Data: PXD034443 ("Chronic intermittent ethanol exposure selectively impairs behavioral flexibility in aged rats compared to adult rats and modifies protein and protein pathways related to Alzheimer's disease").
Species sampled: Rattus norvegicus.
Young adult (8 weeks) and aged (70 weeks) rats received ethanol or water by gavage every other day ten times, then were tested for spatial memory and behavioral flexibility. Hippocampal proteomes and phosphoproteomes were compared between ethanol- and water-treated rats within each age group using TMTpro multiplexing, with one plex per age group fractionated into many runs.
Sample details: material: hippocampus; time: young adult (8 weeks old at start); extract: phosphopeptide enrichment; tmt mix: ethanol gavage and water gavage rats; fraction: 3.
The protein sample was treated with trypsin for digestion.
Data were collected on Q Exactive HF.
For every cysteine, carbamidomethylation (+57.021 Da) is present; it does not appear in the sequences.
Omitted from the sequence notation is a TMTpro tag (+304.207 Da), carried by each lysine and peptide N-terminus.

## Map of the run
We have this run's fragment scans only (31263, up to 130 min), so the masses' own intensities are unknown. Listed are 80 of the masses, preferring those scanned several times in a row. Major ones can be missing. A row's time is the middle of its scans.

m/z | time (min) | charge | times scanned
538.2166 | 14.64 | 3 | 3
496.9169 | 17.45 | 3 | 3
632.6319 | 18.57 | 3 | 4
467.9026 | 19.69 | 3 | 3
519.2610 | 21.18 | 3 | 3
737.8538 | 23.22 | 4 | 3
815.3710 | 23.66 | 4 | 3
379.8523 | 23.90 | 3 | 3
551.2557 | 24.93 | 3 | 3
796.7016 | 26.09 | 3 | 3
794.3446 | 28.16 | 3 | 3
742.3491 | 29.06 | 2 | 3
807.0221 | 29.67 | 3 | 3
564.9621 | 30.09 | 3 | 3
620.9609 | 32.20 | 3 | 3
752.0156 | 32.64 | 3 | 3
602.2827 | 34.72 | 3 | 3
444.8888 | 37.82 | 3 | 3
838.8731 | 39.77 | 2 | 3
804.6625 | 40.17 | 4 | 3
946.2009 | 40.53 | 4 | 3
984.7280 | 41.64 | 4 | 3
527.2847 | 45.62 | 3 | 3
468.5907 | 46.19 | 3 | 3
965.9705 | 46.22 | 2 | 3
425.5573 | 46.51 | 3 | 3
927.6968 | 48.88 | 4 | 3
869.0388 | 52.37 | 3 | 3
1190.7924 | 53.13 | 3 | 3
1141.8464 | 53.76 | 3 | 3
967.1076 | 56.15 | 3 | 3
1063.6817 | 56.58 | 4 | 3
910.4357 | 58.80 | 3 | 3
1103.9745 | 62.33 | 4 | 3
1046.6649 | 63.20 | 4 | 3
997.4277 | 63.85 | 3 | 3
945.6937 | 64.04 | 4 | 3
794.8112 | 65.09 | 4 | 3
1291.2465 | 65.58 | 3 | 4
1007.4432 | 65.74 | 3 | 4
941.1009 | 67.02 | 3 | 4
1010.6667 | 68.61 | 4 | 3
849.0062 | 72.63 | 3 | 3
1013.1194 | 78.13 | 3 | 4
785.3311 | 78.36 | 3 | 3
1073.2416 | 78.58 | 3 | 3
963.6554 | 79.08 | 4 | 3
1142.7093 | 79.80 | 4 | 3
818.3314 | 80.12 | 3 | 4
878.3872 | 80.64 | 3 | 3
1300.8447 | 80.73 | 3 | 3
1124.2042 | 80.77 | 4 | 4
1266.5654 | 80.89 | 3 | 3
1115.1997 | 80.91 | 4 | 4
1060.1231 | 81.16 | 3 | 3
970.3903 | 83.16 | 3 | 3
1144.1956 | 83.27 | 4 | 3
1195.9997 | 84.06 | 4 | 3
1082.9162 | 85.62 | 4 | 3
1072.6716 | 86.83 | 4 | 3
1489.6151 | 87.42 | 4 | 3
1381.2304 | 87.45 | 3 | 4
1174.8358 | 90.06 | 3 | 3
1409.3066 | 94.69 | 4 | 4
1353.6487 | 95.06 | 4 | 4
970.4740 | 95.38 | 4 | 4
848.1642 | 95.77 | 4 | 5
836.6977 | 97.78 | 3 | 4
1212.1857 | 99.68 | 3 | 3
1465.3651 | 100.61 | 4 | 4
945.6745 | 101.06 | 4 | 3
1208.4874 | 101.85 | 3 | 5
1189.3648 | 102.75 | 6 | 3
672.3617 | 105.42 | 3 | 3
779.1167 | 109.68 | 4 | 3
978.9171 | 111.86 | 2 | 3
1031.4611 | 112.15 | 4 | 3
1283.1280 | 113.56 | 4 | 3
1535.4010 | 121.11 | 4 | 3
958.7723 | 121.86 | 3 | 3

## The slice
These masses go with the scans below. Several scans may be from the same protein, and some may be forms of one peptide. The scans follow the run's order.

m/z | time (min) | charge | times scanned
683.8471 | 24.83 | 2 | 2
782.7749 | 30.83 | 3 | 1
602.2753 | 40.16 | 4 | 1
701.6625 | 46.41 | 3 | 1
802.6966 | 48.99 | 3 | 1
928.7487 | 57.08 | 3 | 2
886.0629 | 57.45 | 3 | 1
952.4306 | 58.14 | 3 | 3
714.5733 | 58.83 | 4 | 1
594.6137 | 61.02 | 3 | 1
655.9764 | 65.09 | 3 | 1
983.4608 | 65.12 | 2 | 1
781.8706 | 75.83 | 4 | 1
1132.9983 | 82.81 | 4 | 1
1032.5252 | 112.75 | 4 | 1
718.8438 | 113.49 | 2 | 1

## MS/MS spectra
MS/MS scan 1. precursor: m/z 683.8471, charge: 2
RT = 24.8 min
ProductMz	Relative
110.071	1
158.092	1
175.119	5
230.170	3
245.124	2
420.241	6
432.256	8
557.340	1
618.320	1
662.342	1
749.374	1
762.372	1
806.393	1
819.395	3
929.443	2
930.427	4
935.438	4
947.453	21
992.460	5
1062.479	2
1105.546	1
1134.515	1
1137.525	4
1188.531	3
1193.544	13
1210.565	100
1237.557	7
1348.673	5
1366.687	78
Potential peptides:
1. DQGGSGEGLSR, probability 99%
Source protein: Microtubule-associated protein 2 (Map2, P15146)
Fragment ions: y1 175.119 | y4 432.256 | y6 618.320 | y8 762.372 | y9 819.395 | y10 947.453 | b1 420.241 | b4 662.342 | b5 749.374 | b6 806.393 | b7 935.438 | b8 992.460 | b9 1105.546 | y1-NH3 158.092 | y2-NH3 245.124 | y10-H2O 929.443 | y10-NH3 930.427 | precursor 1366.687

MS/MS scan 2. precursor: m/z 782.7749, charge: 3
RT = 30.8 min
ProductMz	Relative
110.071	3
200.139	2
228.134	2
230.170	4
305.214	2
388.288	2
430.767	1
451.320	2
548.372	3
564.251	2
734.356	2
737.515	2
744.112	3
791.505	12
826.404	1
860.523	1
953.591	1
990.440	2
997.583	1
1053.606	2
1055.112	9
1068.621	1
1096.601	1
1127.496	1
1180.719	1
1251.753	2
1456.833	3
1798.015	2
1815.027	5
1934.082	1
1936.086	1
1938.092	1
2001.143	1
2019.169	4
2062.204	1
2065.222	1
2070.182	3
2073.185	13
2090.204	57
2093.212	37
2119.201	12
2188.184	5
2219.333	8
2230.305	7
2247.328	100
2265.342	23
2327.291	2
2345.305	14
Potential peptides:
1. KSEVQAHS[Phospho]PSRK, probability 90%
Source protein: a variant or close relative of Microtubule-associated protein 2 (Map2, P15146)
Fragment ions: y1 451.320 | y4 791.505 | b1 737.515 | b3 953.591 | b5 1180.719 | b6 1251.753 | y5-H3PO4 860.523 | y5-H3PO4^2 430.767 | y6-H3PO4 997.583 | y7-H3PO4 1068.621 | b11-H3PO4 1798.015 | H immonium 110.071 | intact tag 305.214

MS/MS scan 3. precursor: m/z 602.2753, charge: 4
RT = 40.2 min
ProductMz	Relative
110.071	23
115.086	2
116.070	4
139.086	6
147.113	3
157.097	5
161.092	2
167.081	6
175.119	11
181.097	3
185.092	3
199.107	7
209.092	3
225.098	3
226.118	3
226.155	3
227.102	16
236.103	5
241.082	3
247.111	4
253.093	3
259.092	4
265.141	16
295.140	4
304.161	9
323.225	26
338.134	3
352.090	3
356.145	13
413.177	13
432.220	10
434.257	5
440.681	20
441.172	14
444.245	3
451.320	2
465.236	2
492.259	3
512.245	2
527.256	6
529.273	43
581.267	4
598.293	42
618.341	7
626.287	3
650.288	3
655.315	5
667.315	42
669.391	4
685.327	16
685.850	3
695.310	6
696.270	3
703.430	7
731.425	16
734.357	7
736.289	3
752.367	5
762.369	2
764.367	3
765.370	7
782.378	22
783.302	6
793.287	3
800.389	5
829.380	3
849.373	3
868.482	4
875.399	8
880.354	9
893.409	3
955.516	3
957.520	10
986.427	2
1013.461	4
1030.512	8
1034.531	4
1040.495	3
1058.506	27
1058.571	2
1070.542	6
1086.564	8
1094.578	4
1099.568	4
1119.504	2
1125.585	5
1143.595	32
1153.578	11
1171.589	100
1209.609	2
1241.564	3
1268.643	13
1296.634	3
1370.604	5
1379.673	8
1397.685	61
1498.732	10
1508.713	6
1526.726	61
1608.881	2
Potential peptides:
1. TSDHPSELPEEPSS[Phospho]PQER, probability 99%
Source protein: Microtubule-associated protein 2 (Map2, P15146)
Fragment ions: y1 175.119 | y2 304.161 | y3 432.220 | y4 529.273 | y4^2 265.141 | y5 696.270 | y6 783.302 | y7 880.354 | y7^2 440.681 | b6^2 465.236 | b7 1058.506 | b8 1171.589 | b9 1268.643 | b10 1397.685 | b11 1526.726 | y4-NH3 512.245 | y5-H3PO4 598.293 | y6-H3PO4 685.327 | y7-H3PO4 782.378 | b7-H2O 1040.495 | b8-H2O 1153.578 | b10-H2O 1379.673 | b11-H2O 1508.713 | a7 1030.512 | a8 1143.595 | a11 1498.732 | internal-PS-CO 157.097 | internal-PS-H2O 167.081 | internal-PS 185.092 | internal-PE-CO 199.107 | internal-PE-H2O 209.092 | internal-DH-CO 225.098 | internal-PQ 226.118 | internal-PE 227.102 | internal-EE-H2O 241.082 | internal-DH 253.093 | internal-EE 259.092 | internal-PEE-H2O 338.134 | internal-PSS[Phospho] 352.090 | internal-PEE 356.145 | H immonium 110.071

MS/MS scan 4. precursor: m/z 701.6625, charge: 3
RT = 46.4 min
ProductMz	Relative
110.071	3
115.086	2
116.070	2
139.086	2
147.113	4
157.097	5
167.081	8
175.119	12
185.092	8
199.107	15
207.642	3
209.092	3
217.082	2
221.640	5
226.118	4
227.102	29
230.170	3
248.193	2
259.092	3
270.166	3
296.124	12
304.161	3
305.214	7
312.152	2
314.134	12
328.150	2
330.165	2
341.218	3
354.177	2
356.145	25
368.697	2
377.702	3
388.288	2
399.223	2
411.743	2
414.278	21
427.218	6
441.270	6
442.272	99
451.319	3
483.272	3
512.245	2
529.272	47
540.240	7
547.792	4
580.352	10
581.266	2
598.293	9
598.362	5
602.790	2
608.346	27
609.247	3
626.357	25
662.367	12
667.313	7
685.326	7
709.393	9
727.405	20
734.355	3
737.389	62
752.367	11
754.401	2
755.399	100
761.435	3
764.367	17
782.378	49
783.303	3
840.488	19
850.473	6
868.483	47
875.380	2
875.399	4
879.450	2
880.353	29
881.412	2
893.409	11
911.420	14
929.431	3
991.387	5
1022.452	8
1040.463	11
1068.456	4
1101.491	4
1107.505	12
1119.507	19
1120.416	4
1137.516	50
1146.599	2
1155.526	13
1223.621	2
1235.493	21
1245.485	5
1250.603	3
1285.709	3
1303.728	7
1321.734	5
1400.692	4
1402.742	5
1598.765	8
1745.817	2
Relative to scan 3, the neutral mass is about 303.11 Da lighter. Recurring here: that scan's y1, y2, y4, y6 and y7. Shifted by that mass: scan 3's b7 to 755.399 (b4 here), b8 to 868.483 (b5 here), b11 to 1223.621 (b8 here).
Potential peptides:
1. HPSELPEEPSS[Phospho]PQER, probability 95%
Source protein: Microtubule-associated protein 2 (Map2, P15146)
Fragment ions: y1 175.119 | y2 304.161 | y4 529.272 | y6 783.303 | y7 880.353 | y10 1235.493 | b1 442.272 | b1^2 221.640 | b2^2 270.166 | b3 626.357 | b4 755.399 | b5 868.483 | b6^2 483.272 | b7^2 547.792 | b8 1223.621 | y4-NH3 512.245 | y5-H3PO4 598.293 | y6-H3PO4 685.326 | y7-H3PO4 782.378 | y8-H3PO4 911.420 | y8-H2O 991.387 | y9-H3PO4 1040.463 | y10-H3PO4 1137.516 | y10-H2O^2 609.247 | y11-H3PO4 1250.603 | b3-H2O 608.346 | b4-H2O 737.389 | b5-H2O 850.473 | a1 414.278 | a3 598.362 | a4 727.405 | a5 840.488 | internal-PS-CO 157.097 | internal-PS-H2O 167.081 | internal-PS 185.092 | internal-PE-CO 199.107 | internal-PE-H2O 209.092 | internal-SE 217.082 | internal-PQ 226.118 | internal-PE 227.102 | internal-EE 259.092 | internal-PSE-H2O 296.124 | internal-SEL-H2O 312.152 | internal-PSE 314.134 | internal-SEL 330.165 | internal-PEE 356.145 | internal-PSEL 427.218 | H immonium 110.071 | intact tag 305.214

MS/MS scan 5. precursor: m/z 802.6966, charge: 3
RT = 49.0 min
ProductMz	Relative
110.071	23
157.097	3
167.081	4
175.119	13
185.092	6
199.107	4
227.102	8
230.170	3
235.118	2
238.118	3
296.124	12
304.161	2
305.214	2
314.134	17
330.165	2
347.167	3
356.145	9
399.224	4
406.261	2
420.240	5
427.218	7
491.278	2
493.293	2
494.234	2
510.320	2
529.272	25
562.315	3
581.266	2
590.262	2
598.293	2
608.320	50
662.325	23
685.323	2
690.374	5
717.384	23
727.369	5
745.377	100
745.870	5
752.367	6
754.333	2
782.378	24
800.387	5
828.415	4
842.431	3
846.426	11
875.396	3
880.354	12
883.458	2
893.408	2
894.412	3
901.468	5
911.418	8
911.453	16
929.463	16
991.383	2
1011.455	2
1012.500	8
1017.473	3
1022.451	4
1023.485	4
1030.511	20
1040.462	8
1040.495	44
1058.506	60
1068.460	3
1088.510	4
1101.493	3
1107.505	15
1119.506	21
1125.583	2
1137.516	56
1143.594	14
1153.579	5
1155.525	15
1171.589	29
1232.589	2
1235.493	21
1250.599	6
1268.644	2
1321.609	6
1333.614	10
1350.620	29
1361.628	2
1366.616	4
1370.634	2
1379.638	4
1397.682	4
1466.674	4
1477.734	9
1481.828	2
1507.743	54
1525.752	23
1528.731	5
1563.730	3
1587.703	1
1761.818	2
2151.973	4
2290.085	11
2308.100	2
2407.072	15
The same neutral mass as scan 3, in a different charge state, but 9 min later. Recurring here: that scan's b7, b8, b9, b10, y1, y2, y4 and y7.
Potential peptides:
1. TSDHPSELPEEPSS[Phospho]PQER, probability 95%
2. TSDHPSELPEEPS[Phospho]SPQER, probability 5%
The site of the modification is ambiguous.
Source protein: Microtubule-associated protein 2 (Map2, P15146)
Fragment ions, assuming the first: y1 175.119 | y2 304.161 | y4 529.272 | y7 880.354 | y10 1235.493 | b1 406.261 | b2 493.293 | b3 608.320 | b4 745.377 | b5 842.431 | b6 929.463 | b7 1058.506 | b8 1171.589 | b9 1268.644 | b10 1397.682 | y5-H3PO4 598.293 | y6-H3PO4 685.323 | y7-H3PO4 782.378 | y8-H3PO4 911.418 | y8-H2O 991.383 | y9-H3PO4 1040.462 | y10-H3PO4 1137.516 | y11-H3PO4 1250.599 | y12-H3PO4 1379.638 | y13-H3PO4 1466.674 | y14-H3PO4 1563.730 | b4-H2O 727.369 | b6-H2O 911.453 | b7-H2O 1040.495 | b8-H2O 1153.579 | a4 717.384 | a6 901.468 | a7 1030.511 | a8 1143.594 | internal-PS-CO 157.097 | internal-PS-H2O 167.081 | internal-PS 185.092 | internal-PE-CO 199.107 | internal-PE 227.102 | internal-HP 235.118 | internal-PSE-H2O 296.124 | internal-PSE 314.134 | internal-SEL 330.165 | internal-PEE 356.145 | internal-PSEL 427.218 | H immonium 110.071 | intact tag 305.214

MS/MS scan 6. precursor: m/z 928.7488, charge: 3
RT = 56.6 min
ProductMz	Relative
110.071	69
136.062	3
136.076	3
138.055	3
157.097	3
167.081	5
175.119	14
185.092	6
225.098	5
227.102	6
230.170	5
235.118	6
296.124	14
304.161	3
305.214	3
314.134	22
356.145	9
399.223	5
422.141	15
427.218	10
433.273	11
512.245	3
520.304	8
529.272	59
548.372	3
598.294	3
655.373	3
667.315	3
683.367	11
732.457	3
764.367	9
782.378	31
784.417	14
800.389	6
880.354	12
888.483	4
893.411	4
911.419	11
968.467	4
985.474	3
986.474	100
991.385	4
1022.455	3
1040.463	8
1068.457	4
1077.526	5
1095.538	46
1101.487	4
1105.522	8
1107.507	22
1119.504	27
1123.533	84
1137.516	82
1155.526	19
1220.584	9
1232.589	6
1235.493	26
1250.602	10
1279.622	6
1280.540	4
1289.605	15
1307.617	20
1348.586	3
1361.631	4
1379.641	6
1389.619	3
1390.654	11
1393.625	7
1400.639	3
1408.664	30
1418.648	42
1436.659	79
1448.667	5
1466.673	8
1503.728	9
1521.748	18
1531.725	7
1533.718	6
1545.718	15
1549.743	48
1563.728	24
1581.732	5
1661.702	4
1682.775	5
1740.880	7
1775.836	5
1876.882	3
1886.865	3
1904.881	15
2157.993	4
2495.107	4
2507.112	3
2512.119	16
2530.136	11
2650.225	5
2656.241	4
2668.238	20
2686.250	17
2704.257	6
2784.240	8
Against scan 3, this peptide measures about 378.15 Da heavier. Recurring here: scan 3's y1, y2, y4 and y7. Shifted by that mass: scan 3's b7 to 1436.659 (b10 here), b8 to 1549.743 (b11 here), b10 to 1775.836 (b13 here), b11 to 1904.881 (b14 here).
Potential peptides:
1. QSYTSDHPSELPEEPSS[Phospho]PQER, probability 95%
2. QSYTSDHPSELPEEPS[Phospho]SPQER, probability 5%
The site of the modification is ambiguous.
Source protein: Microtubule-associated protein 2 (Map2, P15146)
Fragment ions, assuming the first: y1 175.119 | y2 304.161 | y4 529.272 | y7 880.354 | y10 1235.493 | y11 1348.586 | y14 1661.702 | b1 433.273 | b2 520.304 | b3 683.367 | b4 784.417 | b6 986.474 | b7 1123.533 | b8 1220.584 | b9 1307.617 | b10 1436.659 | b11 1549.743 | b13 1775.836 | b14 1904.881 | y4-NH3 512.245 | y5-H3PO4 598.294 | y7-H3PO4 782.378 | y8-H3PO4 911.419 | y8-H2O 991.385 | y9-H3PO4 1040.463 | y10-H3PO4 1137.516 | y11-H3PO4 1250.602 | y12-H3PO4 1379.641 | y13-H3PO4 1466.673 | y14-H3PO4 1563.728 | b6-H2O 968.467 | b7-H2O 1105.522 | b9-H2O 1289.605 | b10-H2O 1418.648 | b11-H2O 1531.725 | b14-H2O 1886.865 | b17-H3PO4 2157.993 | b20-H3PO4 2512.119 | a3 655.373 | a7 1095.538 | a9 1279.622 | a10 1408.664 | a11 1521.748 | a14 1876.882 | precursor 2784.240 | internal-PS-CO 157.097 | internal-PS-H2O 167.081 | internal-PS 185.092 | internal-PE 227.102 | internal-HP 235.118 | internal-PSE-H2O 296.124 | internal-PSE 314.134 | internal-PEE 356.145 | internal-PSEL 427.218 | H immonium 110.071 | Y immonium 136.076 | intact tag 305.214

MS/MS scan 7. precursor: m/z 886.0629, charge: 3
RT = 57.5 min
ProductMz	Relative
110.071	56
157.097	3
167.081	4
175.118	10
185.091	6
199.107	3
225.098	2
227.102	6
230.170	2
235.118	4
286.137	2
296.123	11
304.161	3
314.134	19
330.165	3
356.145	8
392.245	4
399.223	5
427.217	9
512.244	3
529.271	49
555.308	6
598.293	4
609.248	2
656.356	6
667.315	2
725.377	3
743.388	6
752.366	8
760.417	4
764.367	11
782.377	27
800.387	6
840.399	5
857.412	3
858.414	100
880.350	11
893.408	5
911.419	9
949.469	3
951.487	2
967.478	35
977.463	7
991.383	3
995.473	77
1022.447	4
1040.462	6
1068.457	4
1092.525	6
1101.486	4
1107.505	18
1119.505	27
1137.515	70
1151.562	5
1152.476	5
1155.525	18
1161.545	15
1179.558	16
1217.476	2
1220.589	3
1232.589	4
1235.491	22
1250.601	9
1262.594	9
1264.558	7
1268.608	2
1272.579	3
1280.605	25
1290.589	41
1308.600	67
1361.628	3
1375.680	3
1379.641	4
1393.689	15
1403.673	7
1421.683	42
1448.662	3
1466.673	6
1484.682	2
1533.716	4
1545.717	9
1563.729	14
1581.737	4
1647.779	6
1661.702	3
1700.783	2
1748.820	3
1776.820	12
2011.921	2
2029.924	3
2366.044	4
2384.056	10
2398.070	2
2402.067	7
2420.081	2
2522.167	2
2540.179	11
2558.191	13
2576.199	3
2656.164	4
Compared with scan 6, the neutral mass is about 128.06 Da lighter. The peaks in common include that scan's y1, y2, y4, y7, y10 and y14. Moved by the same mass: scan 6's b2 to 392.245 (b1 here), b3 to 555.308 (b2 here), b4 to 656.356 (b3 here), b6 to 858.414 (b5 here), b7 to 995.473 (b6 here).
Potential peptides:
1. SYTSDHPSELPEEPSS[Phospho]PQER, probability 90%
2. SYTSDHPSELPEEPS[Phospho]SPQER, probability 5%
The site of the modification is ambiguous.
Source protein: Microtubule-associated protein 2 (Map2, P15146)
Fragment ions, assuming the first: y1 175.118 | y2 304.161 | y4 529.271 | y7 880.350 | y10 1235.491 | y14 1661.702 | b1 392.245 | b2 555.308 | b3 656.356 | b4 743.388 | b5 858.414 | b6 995.473 | b7 1092.525 | b8 1179.558 | b9 1308.600 | b10 1421.683 | b12 1647.779 | b13 1776.820 | y4-NH3 512.244 | y5-H3PO4 598.293 | y7-H3PO4 782.377 | y8-H3PO4 911.419 | y8-H2O 991.383 | y9-H3PO4 1040.462 | y10-H3PO4 1137.515 | y10-H2O 1217.476 | y10-H2O^2 609.248 | y11-H3PO4 1250.601 | y12-H3PO4 1379.641 | y13-H3PO4 1466.673 | y14-H3PO4 1563.729 | y15-H3PO4 1700.783 | b4-H2O 725.377 | b5-H2O 840.399 | b6-H2O 977.463 | b8-H2O 1161.545 | b9-H2O 1290.589 | b10-H2O 1403.673 | b16-H3PO4 2029.924 | a6 967.478 | a8 1151.562 | a9 1280.605 | a10 1393.689 | a13 1748.820 | precursor 2656.164 | internal-PS-CO 157.097 | internal-PS-H2O 167.081 | internal-PS 185.091 | internal-PE-CO 199.107 | internal-PE 227.102 | internal-HP 235.118 | internal-PSE-H2O 296.123 | internal-PSE 314.134 | internal-SEL 330.165 | internal-PEE 356.145 | internal-PSEL 427.217 | H immonium 110.071

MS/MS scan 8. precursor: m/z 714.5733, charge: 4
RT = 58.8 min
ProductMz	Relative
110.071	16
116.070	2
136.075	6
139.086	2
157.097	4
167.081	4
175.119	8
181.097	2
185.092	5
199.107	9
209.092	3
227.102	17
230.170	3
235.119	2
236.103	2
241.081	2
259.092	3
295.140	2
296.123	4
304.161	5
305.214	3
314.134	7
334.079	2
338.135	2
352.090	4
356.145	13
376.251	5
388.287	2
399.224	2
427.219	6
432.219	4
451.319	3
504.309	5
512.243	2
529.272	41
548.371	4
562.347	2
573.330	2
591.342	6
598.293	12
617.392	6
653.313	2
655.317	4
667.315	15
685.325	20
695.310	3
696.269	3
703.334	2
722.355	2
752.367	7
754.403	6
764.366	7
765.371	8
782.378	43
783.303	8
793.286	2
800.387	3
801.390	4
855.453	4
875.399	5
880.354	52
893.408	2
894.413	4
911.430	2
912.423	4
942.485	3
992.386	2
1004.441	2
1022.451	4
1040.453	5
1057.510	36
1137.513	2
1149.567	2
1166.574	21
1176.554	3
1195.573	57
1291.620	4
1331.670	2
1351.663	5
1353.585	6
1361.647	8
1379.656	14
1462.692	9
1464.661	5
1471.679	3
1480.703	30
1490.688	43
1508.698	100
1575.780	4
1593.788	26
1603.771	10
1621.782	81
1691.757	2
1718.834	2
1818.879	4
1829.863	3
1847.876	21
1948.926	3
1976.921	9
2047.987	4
Relative to scan 6, this peptide measures about 71.04 Da heavier. Recurring here: scan 6's y1, y2, y4 and y7. Shifted by that mass: scan 6's b1 to 504.309 (b2 here), b2 to 591.342 (b3 here), b3 to 754.403 (b4 here), b4 to 855.453 (b5 here), b6 to 1057.510 (b7 here).
Potential peptides:
1. AQSYTSDHPSELPEEPSS[Phospho]PQER, probability 99%
Source protein: Microtubule-associated protein 2 (Map2, P15146)
Fragment ions: y1 175.119 | y2 304.161 | y3 432.219 | y4 529.272 | y5 696.269 | y6 783.303 | y7 880.354 | b1 376.251 | b2 504.309 | b3 591.342 | b4 754.403 | b5 855.453 | b6 942.485 | b7 1057.510 | b9 1291.620 | y4-NH3 512.243 | y5-H3PO4 598.293 | y6-H3PO4 685.325 | y7-H3PO4 782.378 | y9-H3PO4 1040.453 | y10-H3PO4 1137.513 | b3-H2O 573.330 | b8-H2O 1176.554 | b14-NH3 1829.863 | internal-PSE-H2O 296.123 | internal-PSE 314.134 | internal-PSS[Phospho]-H2O 334.079 | internal-PEE-H2O 338.135 | internal-PSS[Phospho] 352.090 | internal-PEE 356.145 | internal-PSEL 427.219 | internal-PSELPE 653.313 | H immonium 110.071 | Y immonium 136.075 | intact tag 305.214

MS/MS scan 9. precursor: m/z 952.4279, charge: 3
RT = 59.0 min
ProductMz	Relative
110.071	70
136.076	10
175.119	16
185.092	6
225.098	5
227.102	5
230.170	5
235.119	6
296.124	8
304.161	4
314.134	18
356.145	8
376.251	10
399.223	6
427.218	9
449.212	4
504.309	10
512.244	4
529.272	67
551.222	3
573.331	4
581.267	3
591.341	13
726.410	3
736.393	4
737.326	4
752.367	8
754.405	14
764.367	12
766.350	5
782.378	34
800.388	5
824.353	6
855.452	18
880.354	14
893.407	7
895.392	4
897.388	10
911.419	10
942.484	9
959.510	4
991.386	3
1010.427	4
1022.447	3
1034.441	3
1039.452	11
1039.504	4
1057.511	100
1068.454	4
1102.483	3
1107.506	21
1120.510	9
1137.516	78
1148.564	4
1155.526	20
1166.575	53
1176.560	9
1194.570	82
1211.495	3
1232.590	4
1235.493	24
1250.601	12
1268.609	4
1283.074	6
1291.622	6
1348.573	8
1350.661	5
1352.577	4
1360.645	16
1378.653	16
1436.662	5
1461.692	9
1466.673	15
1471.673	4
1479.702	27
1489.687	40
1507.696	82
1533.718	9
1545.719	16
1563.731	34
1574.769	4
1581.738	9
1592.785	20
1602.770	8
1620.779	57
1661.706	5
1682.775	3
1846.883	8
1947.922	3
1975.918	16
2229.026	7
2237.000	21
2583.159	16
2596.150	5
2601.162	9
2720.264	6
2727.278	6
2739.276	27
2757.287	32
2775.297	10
The same neutral mass as scan 8, in a different charge state and at about the same time. Recurring here: that scan's b5, b6, b7, b9, y1, y2, y4 and y7.
Potential peptides:
1. AQSYTSDHPSELPEEPSS[Phospho]PQER, probability 90%
2. AQSYTSDHPSELPEEPS[Phospho]SPQER, probability 10%
The site of the modification is ambiguous.
Source protein: Microtubule-associated protein 2 (Map2, P15146)
Fragment ions, assuming the first: y1 175.119 | y2 304.161 | y4 529.272 | y7 880.354 | y10 1235.493 | y11 1348.573 | y14 1661.706 | b1 376.251 | b2 504.309 | b3 591.341 | b4 754.405 | b5 855.452 | b6 942.484 | b7 1057.511 | b8 1194.570 | b9 1291.622 | b10 1378.653 | b11 1507.696 | b12 1620.779 | b14 1846.883 | b15 1975.918 | y4-NH3 512.244 | y7-H3PO4 782.378 | y8-H3PO4 911.419 | y8-H2O 991.386 | y10-H3PO4 1137.516 | y11-H3PO4 1250.601 | y13-H3PO4 1466.673 | y14-H3PO4 1563.731 | b3-H2O 573.331 | b4-H2O 736.393 | b7-H2O 1039.504 | b8-H2O 1176.560 | b10-H2O 1360.645 | b11-H2O 1489.687 | b12-H2O 1602.770 | b18-H3PO4 2229.026 | b21-H3PO4 2583.159 | a4 726.410 | a8 1166.575 | a10 1350.661 | a11 1479.702 | a12 1592.785 | a15 1947.922 | internal-PS 185.092 | internal-PE 227.102 | internal-HP 235.119 | internal-PSE-H2O 296.124 | internal-PSE 314.134 | internal-PEE 356.145 | internal-PSEL 427.218 | H immonium 110.071 | Y immonium 136.076

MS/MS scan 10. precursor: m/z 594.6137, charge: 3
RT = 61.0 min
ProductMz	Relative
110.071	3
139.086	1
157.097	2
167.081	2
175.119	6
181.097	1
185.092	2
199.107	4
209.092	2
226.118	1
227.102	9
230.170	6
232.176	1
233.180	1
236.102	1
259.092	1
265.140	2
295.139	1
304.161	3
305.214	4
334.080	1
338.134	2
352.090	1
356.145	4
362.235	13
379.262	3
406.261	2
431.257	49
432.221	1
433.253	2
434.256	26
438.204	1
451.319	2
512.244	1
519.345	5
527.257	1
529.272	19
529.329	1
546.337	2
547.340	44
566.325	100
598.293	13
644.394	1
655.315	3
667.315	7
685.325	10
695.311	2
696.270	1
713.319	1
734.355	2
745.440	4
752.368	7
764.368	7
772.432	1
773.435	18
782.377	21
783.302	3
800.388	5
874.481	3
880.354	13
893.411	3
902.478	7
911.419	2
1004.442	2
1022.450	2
Relative to scan 4, this peptide measures about 321.15 Da lighter. The peaks in common include scan 4's y1, y2, y4, y6 and y7. Shifted by that mass: scan 4's b4 to 434.256 (b1 here), b5 to 547.340 (b2 here), b8 to 902.478 (b5 here).
Potential peptides:
1. ELPEEPSS[Phospho]PQER, probability 99%
Source protein: Microtubule-associated protein 2 (Map2, P15146)
Fragment ions: y1 175.119 | y2 304.161 | y3 432.221 | y4 529.272 | y4^2 265.140 | y5 696.270 | y6 783.302 | y7 880.354 | b1 434.256 | b2 547.340 | b3 644.394 | b4 773.435 | b5 902.478 | y4-NH3 512.244 | y5-H3PO4 598.293 | y6-H3PO4 685.325 | y7-H3PO4 782.377 | y8-H3PO4 911.419 | b2-H2O 529.329 | a1 406.261 | a2 519.345 | a4 745.440 | a5 874.481 | internal-PS-CO 157.097 | internal-PS-H2O 167.081 | internal-PS 185.092 | internal-PE-CO 199.107 | internal-PE-H2O 209.092 | internal-PQ 226.118 | internal-PE 227.102 | internal-EE 259.092 | internal-PSS[Phospho]-H2O 334.080 | internal-PEE-H2O 338.134 | internal-PSS[Phospho] 352.090 | internal-PEE 356.145 | intact tag 305.214

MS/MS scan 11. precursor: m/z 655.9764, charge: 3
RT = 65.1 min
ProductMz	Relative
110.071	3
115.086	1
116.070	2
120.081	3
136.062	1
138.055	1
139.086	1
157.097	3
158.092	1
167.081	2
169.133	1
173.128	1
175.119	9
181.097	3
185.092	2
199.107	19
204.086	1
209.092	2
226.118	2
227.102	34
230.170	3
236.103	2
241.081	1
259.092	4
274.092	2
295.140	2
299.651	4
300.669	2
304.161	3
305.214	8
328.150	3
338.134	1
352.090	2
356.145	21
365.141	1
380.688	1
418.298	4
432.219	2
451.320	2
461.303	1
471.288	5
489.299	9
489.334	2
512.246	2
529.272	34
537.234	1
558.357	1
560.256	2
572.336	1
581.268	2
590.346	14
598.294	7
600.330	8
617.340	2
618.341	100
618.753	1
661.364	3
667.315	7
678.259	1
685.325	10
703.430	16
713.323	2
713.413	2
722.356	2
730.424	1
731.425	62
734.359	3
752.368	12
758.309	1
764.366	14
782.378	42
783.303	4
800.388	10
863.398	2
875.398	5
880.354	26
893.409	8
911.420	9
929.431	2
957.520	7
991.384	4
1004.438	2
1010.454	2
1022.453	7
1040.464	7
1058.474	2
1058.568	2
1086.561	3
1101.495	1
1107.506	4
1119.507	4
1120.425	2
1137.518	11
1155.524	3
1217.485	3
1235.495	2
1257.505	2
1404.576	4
Relative to scan 4, this peptide measures about 137.06 Da lighter. The peaks in common include that scan's y1, y2, y4, y6, y7 and y10. Moved by the same mass: scan 4's b3 to 489.299 (b2 here), b4 to 618.341 (b3 here), b5 to 731.425 (b4 here), b8 to 1086.561 (b7 here).
Potential peptides:
1. PSELPEEPSS[Phospho]PQER, probability 98%
Source protein: Microtubule-associated protein 2 (Map2, P15146)
Fragment ions: y1 175.119 | y2 304.161 | y3 432.219 | y4 529.272 | y6 783.303 | y7 880.354 | y10 1235.495 | b2 489.299 | b3 618.341 | b4 731.425 | b6 957.520 | b7 1086.561 | y1-NH3 158.092 | y4-NH3 512.246 | y5-H3PO4 598.294 | y5-H2O 678.259 | y5-H3PO4^2 299.651 | y6-H3PO4 685.325 | y7-H3PO4 782.378 | y8-H3PO4 911.420 | y8-H2O 991.384 | y9-H3PO4 1040.464 | y9-H2O 1120.425 | y10-H3PO4 1137.518 | y10-H2O 1217.485 | b2-H2O 471.288 | b3-H2O 600.330 | b4-H2O 713.413 | a2 461.303 | a3 590.346 | a4 703.430 | a7 1058.568 | internal-PS-CO 157.097 | internal-PS-H2O 167.081 | internal-PS 185.092 | internal-PE-CO 199.107 | internal-PE-H2O 209.092 | internal-PQ 226.118 | internal-PE 227.102 | internal-EE-H2O 241.081 | internal-EE 259.092 | internal-PEE-H2O 338.134 | internal-PSS[Phospho] 352.090 | internal-PEE 356.145 | intact tag 305.214

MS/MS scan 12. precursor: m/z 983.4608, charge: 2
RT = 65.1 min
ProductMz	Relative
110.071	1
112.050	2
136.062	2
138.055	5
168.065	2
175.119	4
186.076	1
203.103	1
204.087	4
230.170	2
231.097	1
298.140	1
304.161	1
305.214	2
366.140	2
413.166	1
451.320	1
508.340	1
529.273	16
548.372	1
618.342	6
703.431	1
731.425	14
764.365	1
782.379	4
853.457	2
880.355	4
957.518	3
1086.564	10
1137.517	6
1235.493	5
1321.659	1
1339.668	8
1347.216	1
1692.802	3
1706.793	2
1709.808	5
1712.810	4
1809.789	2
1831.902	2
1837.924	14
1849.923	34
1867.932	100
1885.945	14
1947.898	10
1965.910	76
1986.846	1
Same neutral mass as scan 11, at another charge and at about the same time. The peaks in common include that scan's b4, b6, b7, y1, y2, y4, y7 and y10.
Potential peptides:
1. PSELPEEPSS[Phospho]PQER, probability 90%
2. PSELPEEPS[Phospho]SPQER, probability 5%
The site of the modification is ambiguous.
Source protein: Microtubule-associated protein 2 (Map2, P15146)
Fragment ions, assuming the first: y1 175.119 | y2 304.161 | y4 529.273 | y7 880.355 | y10 1235.493 | b3 618.342 | b4 731.425 | b6 957.518 | b7 1086.564 | y7-H3PO4 782.379 | y10-H3PO4 1137.517 | b10-H3PO4 1339.668 | a4 703.431 | precursor 1965.910 | intact tag 305.214

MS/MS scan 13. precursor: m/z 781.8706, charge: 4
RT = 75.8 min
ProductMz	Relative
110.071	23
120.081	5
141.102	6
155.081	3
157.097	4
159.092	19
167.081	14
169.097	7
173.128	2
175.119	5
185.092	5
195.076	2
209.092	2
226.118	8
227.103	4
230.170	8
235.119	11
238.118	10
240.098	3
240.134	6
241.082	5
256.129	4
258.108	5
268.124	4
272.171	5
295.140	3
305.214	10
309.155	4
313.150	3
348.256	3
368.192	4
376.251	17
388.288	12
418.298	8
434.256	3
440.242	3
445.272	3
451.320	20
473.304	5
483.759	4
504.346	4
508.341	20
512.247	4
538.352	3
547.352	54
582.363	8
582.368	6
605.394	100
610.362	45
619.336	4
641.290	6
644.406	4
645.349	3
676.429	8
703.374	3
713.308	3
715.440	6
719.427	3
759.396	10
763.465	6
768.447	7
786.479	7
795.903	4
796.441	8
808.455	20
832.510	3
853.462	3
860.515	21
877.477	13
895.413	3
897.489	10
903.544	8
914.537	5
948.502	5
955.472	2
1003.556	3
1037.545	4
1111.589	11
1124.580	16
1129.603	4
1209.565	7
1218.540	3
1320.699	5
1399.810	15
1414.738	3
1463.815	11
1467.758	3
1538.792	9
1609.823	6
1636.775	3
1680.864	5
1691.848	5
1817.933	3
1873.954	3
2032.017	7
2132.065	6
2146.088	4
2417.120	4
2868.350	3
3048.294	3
Potential peptides:
1. APHWTS[Phospho]ASLTEAAAHPHS[Phospho]PEMK, probability 80%
2. APHWT[Phospho]SASLTEAAAHPHS[Phospho]PEMK, probability 10%
3. APHWTSAS[Phospho]LTEAAAHPHS[Phospho]PEMK, probability 5%
The site of the modification is ambiguous.
Source protein: Microtubule-associated protein 2 (Map2, P15146)
Fragment ions, assuming the first: y1 451.320 | y2 582.363 | y4 808.455 | y7 1209.565 | y13^2 895.413 | b1 376.251 | b2 473.304 | b3 610.362 | b4 796.441 | b5 897.489 | b12 1636.775 | y5-H3PO4 877.477 | y7-H3PO4 1111.589 | y12-H3PO4^2 795.903 | y13-H3PO4 1691.848 | y19-H3PO4 2417.120 | b5-H2O^2 440.242 | b6-H3PO4^2 483.759 | b7-H3PO4 1037.545 | b8-H3PO4 1124.580 | b9-H3PO4^2 619.336 | b11-H3PO4 1467.758 | b12-H3PO4 1538.792 | b13-H3PO4 1609.823 | b14-H3PO4 1680.864 | b15-H3PO4 1817.933 | a1 348.256 | a3 582.368 | a4 768.447 | H immonium 110.071 | W immonium 159.092 | intact tag 305.214

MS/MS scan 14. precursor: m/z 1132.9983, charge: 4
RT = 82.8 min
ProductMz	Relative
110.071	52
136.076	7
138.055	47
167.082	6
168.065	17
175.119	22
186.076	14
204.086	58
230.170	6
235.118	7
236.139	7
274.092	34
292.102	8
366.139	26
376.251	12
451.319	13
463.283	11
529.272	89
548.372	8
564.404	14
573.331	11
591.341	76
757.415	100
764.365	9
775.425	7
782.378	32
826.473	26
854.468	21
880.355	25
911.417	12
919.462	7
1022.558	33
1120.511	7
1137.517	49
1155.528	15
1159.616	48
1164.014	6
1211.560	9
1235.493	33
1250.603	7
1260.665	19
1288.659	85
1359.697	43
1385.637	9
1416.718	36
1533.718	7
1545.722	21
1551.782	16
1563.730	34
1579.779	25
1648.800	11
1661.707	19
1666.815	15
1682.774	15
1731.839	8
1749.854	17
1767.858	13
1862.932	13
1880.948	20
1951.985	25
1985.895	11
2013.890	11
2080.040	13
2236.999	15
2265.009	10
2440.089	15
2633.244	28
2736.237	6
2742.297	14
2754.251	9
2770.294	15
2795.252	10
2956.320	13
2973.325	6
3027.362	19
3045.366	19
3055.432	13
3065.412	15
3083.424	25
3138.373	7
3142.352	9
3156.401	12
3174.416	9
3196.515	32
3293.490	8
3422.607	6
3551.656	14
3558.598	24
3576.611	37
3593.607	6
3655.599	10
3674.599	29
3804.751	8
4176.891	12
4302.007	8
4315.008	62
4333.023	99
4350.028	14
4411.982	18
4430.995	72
Against scan 8, the neutral mass is about 1673.70 Da heavier. Recurring here: scan 8's b1, y1, y4 and y7.
Potential peptides:
1. ASQPS[Phospho]PPAHEAGYSTLAQSYTSDHPSELPEEPSS[Phospho]PQER, probability 80%
2. ASQPS[Phospho]PPAHEAGYSTLAQSYTSDHPSELPEEPS[Phospho]SPQER, probability 20%
The site of the modification is ambiguous.
Source protein: Microtubule-associated protein 2 (Map2, P15146)
Fragment ions, assuming the first: y1 175.119 | y4 529.272 | y7 880.355 | y10 1235.493 | y14 1661.707 | y33 3674.599 | b1 376.251 | b2 463.283 | b3 591.341 | y7-H3PO4 782.378 | y8-H3PO4 911.417 | y10-H3PO4 1137.517 | y11-H3PO4 1250.603 | y14-H3PO4 1563.730 | y25-H3PO4 2754.251 | y28-H3PO4 3045.366 | y29-H3PO4 3174.416 | y33-H3PO4 3576.611 | b3-H2O 573.331 | b5-H3PO4 757.415 | b6-H3PO4 854.468 | b8-H3PO4 1022.558 | b9-H3PO4 1159.616 | b10-H3PO4 1288.659 | b11-H3PO4 1359.697 | b12-H3PO4 1416.718 | b13-H3PO4 1579.779 | b14-H3PO4 1666.815 | b15-H3PO4 1767.858 | b16-H3PO4 1880.948 | b17-H3PO4 1951.985 | b18-H3PO4 2080.040 | b23-H3PO4 2633.244 | b24-H3PO4 2770.294 | b27-H3PO4 3083.424 | b28-H3PO4 3196.515 | b30-H3PO4 3422.607 | b31-H3PO4 3551.656 | internal-HP 235.118 | H immonium 110.071 | Y immonium 136.076

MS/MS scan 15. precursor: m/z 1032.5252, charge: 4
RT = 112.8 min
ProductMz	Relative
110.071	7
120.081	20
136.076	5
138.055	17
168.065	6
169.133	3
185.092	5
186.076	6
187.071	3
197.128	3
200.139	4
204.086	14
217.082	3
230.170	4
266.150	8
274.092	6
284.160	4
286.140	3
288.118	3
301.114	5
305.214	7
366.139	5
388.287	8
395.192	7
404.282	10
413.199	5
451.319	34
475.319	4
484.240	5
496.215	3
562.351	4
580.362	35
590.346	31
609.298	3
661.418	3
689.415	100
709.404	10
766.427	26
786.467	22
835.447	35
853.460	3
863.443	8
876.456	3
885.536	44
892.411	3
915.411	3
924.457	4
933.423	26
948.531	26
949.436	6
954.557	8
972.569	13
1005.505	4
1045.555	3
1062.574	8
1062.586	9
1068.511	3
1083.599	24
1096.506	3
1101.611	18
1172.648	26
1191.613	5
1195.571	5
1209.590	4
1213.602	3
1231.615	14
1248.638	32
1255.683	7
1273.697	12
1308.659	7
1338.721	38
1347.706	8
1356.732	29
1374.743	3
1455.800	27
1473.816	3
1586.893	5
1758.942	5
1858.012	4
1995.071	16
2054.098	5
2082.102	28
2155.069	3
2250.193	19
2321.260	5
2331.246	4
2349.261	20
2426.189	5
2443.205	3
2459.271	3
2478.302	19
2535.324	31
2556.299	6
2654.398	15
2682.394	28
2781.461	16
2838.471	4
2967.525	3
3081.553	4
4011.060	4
Potential peptides:
1. VADVPVSEATTVLGDVHSPAVEGFVGENIS[Phospho]GEEK, probability 99%
Source protein: Microtubule-associated protein 2 (Map2, P15146)
Fragment ions: y1 451.319 | y2 580.362 | y3 709.404 | y4 766.427 | y5 933.423 | b1 404.282 | b2 475.319 | b3 590.346 | b4 689.415 | b5 786.467 | b6 885.536 | b7 972.569 | b8 1101.611 | b9 1172.648 | b10 1273.697 | b11 1374.743 | b12 1473.816 | b13 1586.893 | b15 1758.942 | b16 1858.012 | b17 1995.071 | b18 2082.102 | b20 2250.193 | b21 2349.261 | b22 2478.302 | b23 2535.324 | b24 2682.394 | b25 2781.461 | b26 2838.471 | b27 2967.525 | b28 3081.553 | y5-H3PO4 835.447 | y5-H2O 915.411 | y6-H3PO4 948.531 | y7-H3PO4 1062.574 | y8-H3PO4 1191.613 | y9-H3PO4 1248.638 | y10-H3PO4 1347.706 | y21-H3PO4 2443.205 | y22-H3PO4 2556.299 | b7-H2O 954.557 | b8-H2O 1083.599 | b10-H2O 1255.683 | b11-H2O 1356.732 | b12-H2O 1455.800 | b21-H2O 2331.246 | a3 562.351 | a4 661.418 | a18 2054.098 | a21 2321.260 | a24 2654.398 | internal-VP-CO 169.133 | internal-SP 185.092 | internal-AD 187.071 | internal-VP 197.128 | internal-SE 217.082 | internal-PVS-H2O 266.150 | internal-PVS 284.160 | internal-ADV 286.140 | internal-SEA 288.118 | internal-GEN 301.114 | internal-PVSEA 484.240 | H immonium 110.071 | F immonium 120.081 | intact tag 305.214

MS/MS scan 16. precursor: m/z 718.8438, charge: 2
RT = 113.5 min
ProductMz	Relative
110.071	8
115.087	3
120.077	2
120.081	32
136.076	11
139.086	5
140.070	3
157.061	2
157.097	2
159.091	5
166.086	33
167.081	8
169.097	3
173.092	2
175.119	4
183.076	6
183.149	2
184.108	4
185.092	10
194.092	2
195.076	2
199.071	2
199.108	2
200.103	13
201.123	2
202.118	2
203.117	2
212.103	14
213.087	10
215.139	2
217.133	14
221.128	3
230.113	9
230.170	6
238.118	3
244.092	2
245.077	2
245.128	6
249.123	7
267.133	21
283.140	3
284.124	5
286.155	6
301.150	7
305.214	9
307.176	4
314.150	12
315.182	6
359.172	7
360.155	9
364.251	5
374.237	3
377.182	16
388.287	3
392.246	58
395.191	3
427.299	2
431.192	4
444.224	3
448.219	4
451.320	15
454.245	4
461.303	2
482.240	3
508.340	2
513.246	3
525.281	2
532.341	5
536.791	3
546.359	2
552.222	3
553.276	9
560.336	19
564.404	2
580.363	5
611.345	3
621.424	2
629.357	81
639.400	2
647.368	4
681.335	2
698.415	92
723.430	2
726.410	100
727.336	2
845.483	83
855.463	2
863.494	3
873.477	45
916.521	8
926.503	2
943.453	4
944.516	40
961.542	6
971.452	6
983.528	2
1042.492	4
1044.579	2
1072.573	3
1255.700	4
Potential peptides:
1. SPAS[Phospho]PFAQTF, probability 99%
Source protein: Microtubule-associated protein 2 (Map2, P15146)
Fragment ions: y1 166.086 | y2 267.133 | y3 395.191 | b1 392.246 | b3 560.336 | b4 727.336 | b6 971.452 | b7 1042.492 | y2-H2O 249.123 | y3-H2O 377.182 | y4-H2O 448.219 | b4-H3PO4 629.357 | b5-H3PO4 726.410 | b6-H3PO4 873.477 | b7-H3PO4 944.516 | b8-H3PO4 1072.573 | a1 364.251 | a2 461.303 | a3 532.341 | internal-PA 169.097 | internal-AQ 200.103 | internal-QT-CO 202.118 | internal-QT-H2O 212.103 | internal-PF-CO 217.133 | internal-QT 230.113 | internal-PF 245.128 | internal-AQT-H2O 283.140 | internal-AQT 301.150 | internal-PFAQ 444.224 | F immonium 120.081 | intact tag 305.214

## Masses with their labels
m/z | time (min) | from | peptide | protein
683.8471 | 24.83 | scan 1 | DQGGSGEGLSR | Map2
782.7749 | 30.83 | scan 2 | KSEVQAHS[Phospho]PSRK | a variant or close relative of Map2
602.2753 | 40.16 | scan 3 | TSDHPSELPEEPSS[Phospho]PQER | Map2
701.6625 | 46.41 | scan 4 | HPSELPEEPSS[Phospho]PQER | Map2
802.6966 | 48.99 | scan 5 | TSDHPSELPEEPSS[Phospho]PQER (site uncertain) | Map2
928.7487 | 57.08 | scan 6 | QSYTSDHPSELPEEPSS[Phospho]PQER (site uncertain) | Map2
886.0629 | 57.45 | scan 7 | SYTSDHPSELPEEPSS[Phospho]PQER (site uncertain) | Map2
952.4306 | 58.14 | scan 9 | AQSYTSDHPSELPEEPSS[Phospho]PQER (site uncertain) | Map2
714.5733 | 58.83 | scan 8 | AQSYTSDHPSELPEEPSS[Phospho]PQER | Map2
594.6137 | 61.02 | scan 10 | ELPEEPSS[Phospho]PQER | Map2
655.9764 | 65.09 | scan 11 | PSELPEEPSS[Phospho]PQER | Map2
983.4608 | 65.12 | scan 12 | PSELPEEPSS[Phospho]PQER (site uncertain) | Map2
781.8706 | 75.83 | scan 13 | APHWTS[Phospho]ASLTEAAAHPHS[Phospho]PEMK (site uncertain) | Map2
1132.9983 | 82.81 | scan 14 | ASQPS[Phospho]PPAHEAGYSTLAQSYTSDHPSELPEEPSS[Phospho]PQER (site uncertain) | Map2
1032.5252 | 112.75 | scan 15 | VADVPVSEATTVLGDVHSPAVEGFVGENIS[Phospho]GEEK | Map2
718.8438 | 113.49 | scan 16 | SPAS[Phospho]PFAQTF | Map2

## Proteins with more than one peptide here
- Scans 1, 2, 3, 4, 5, 6, 7, 8, 9, 10, 11, 12, 13, 14, 15 and 16: 13 peptides of Microtubule-associated protein 2 (Map2, P15146) or of its close relatives.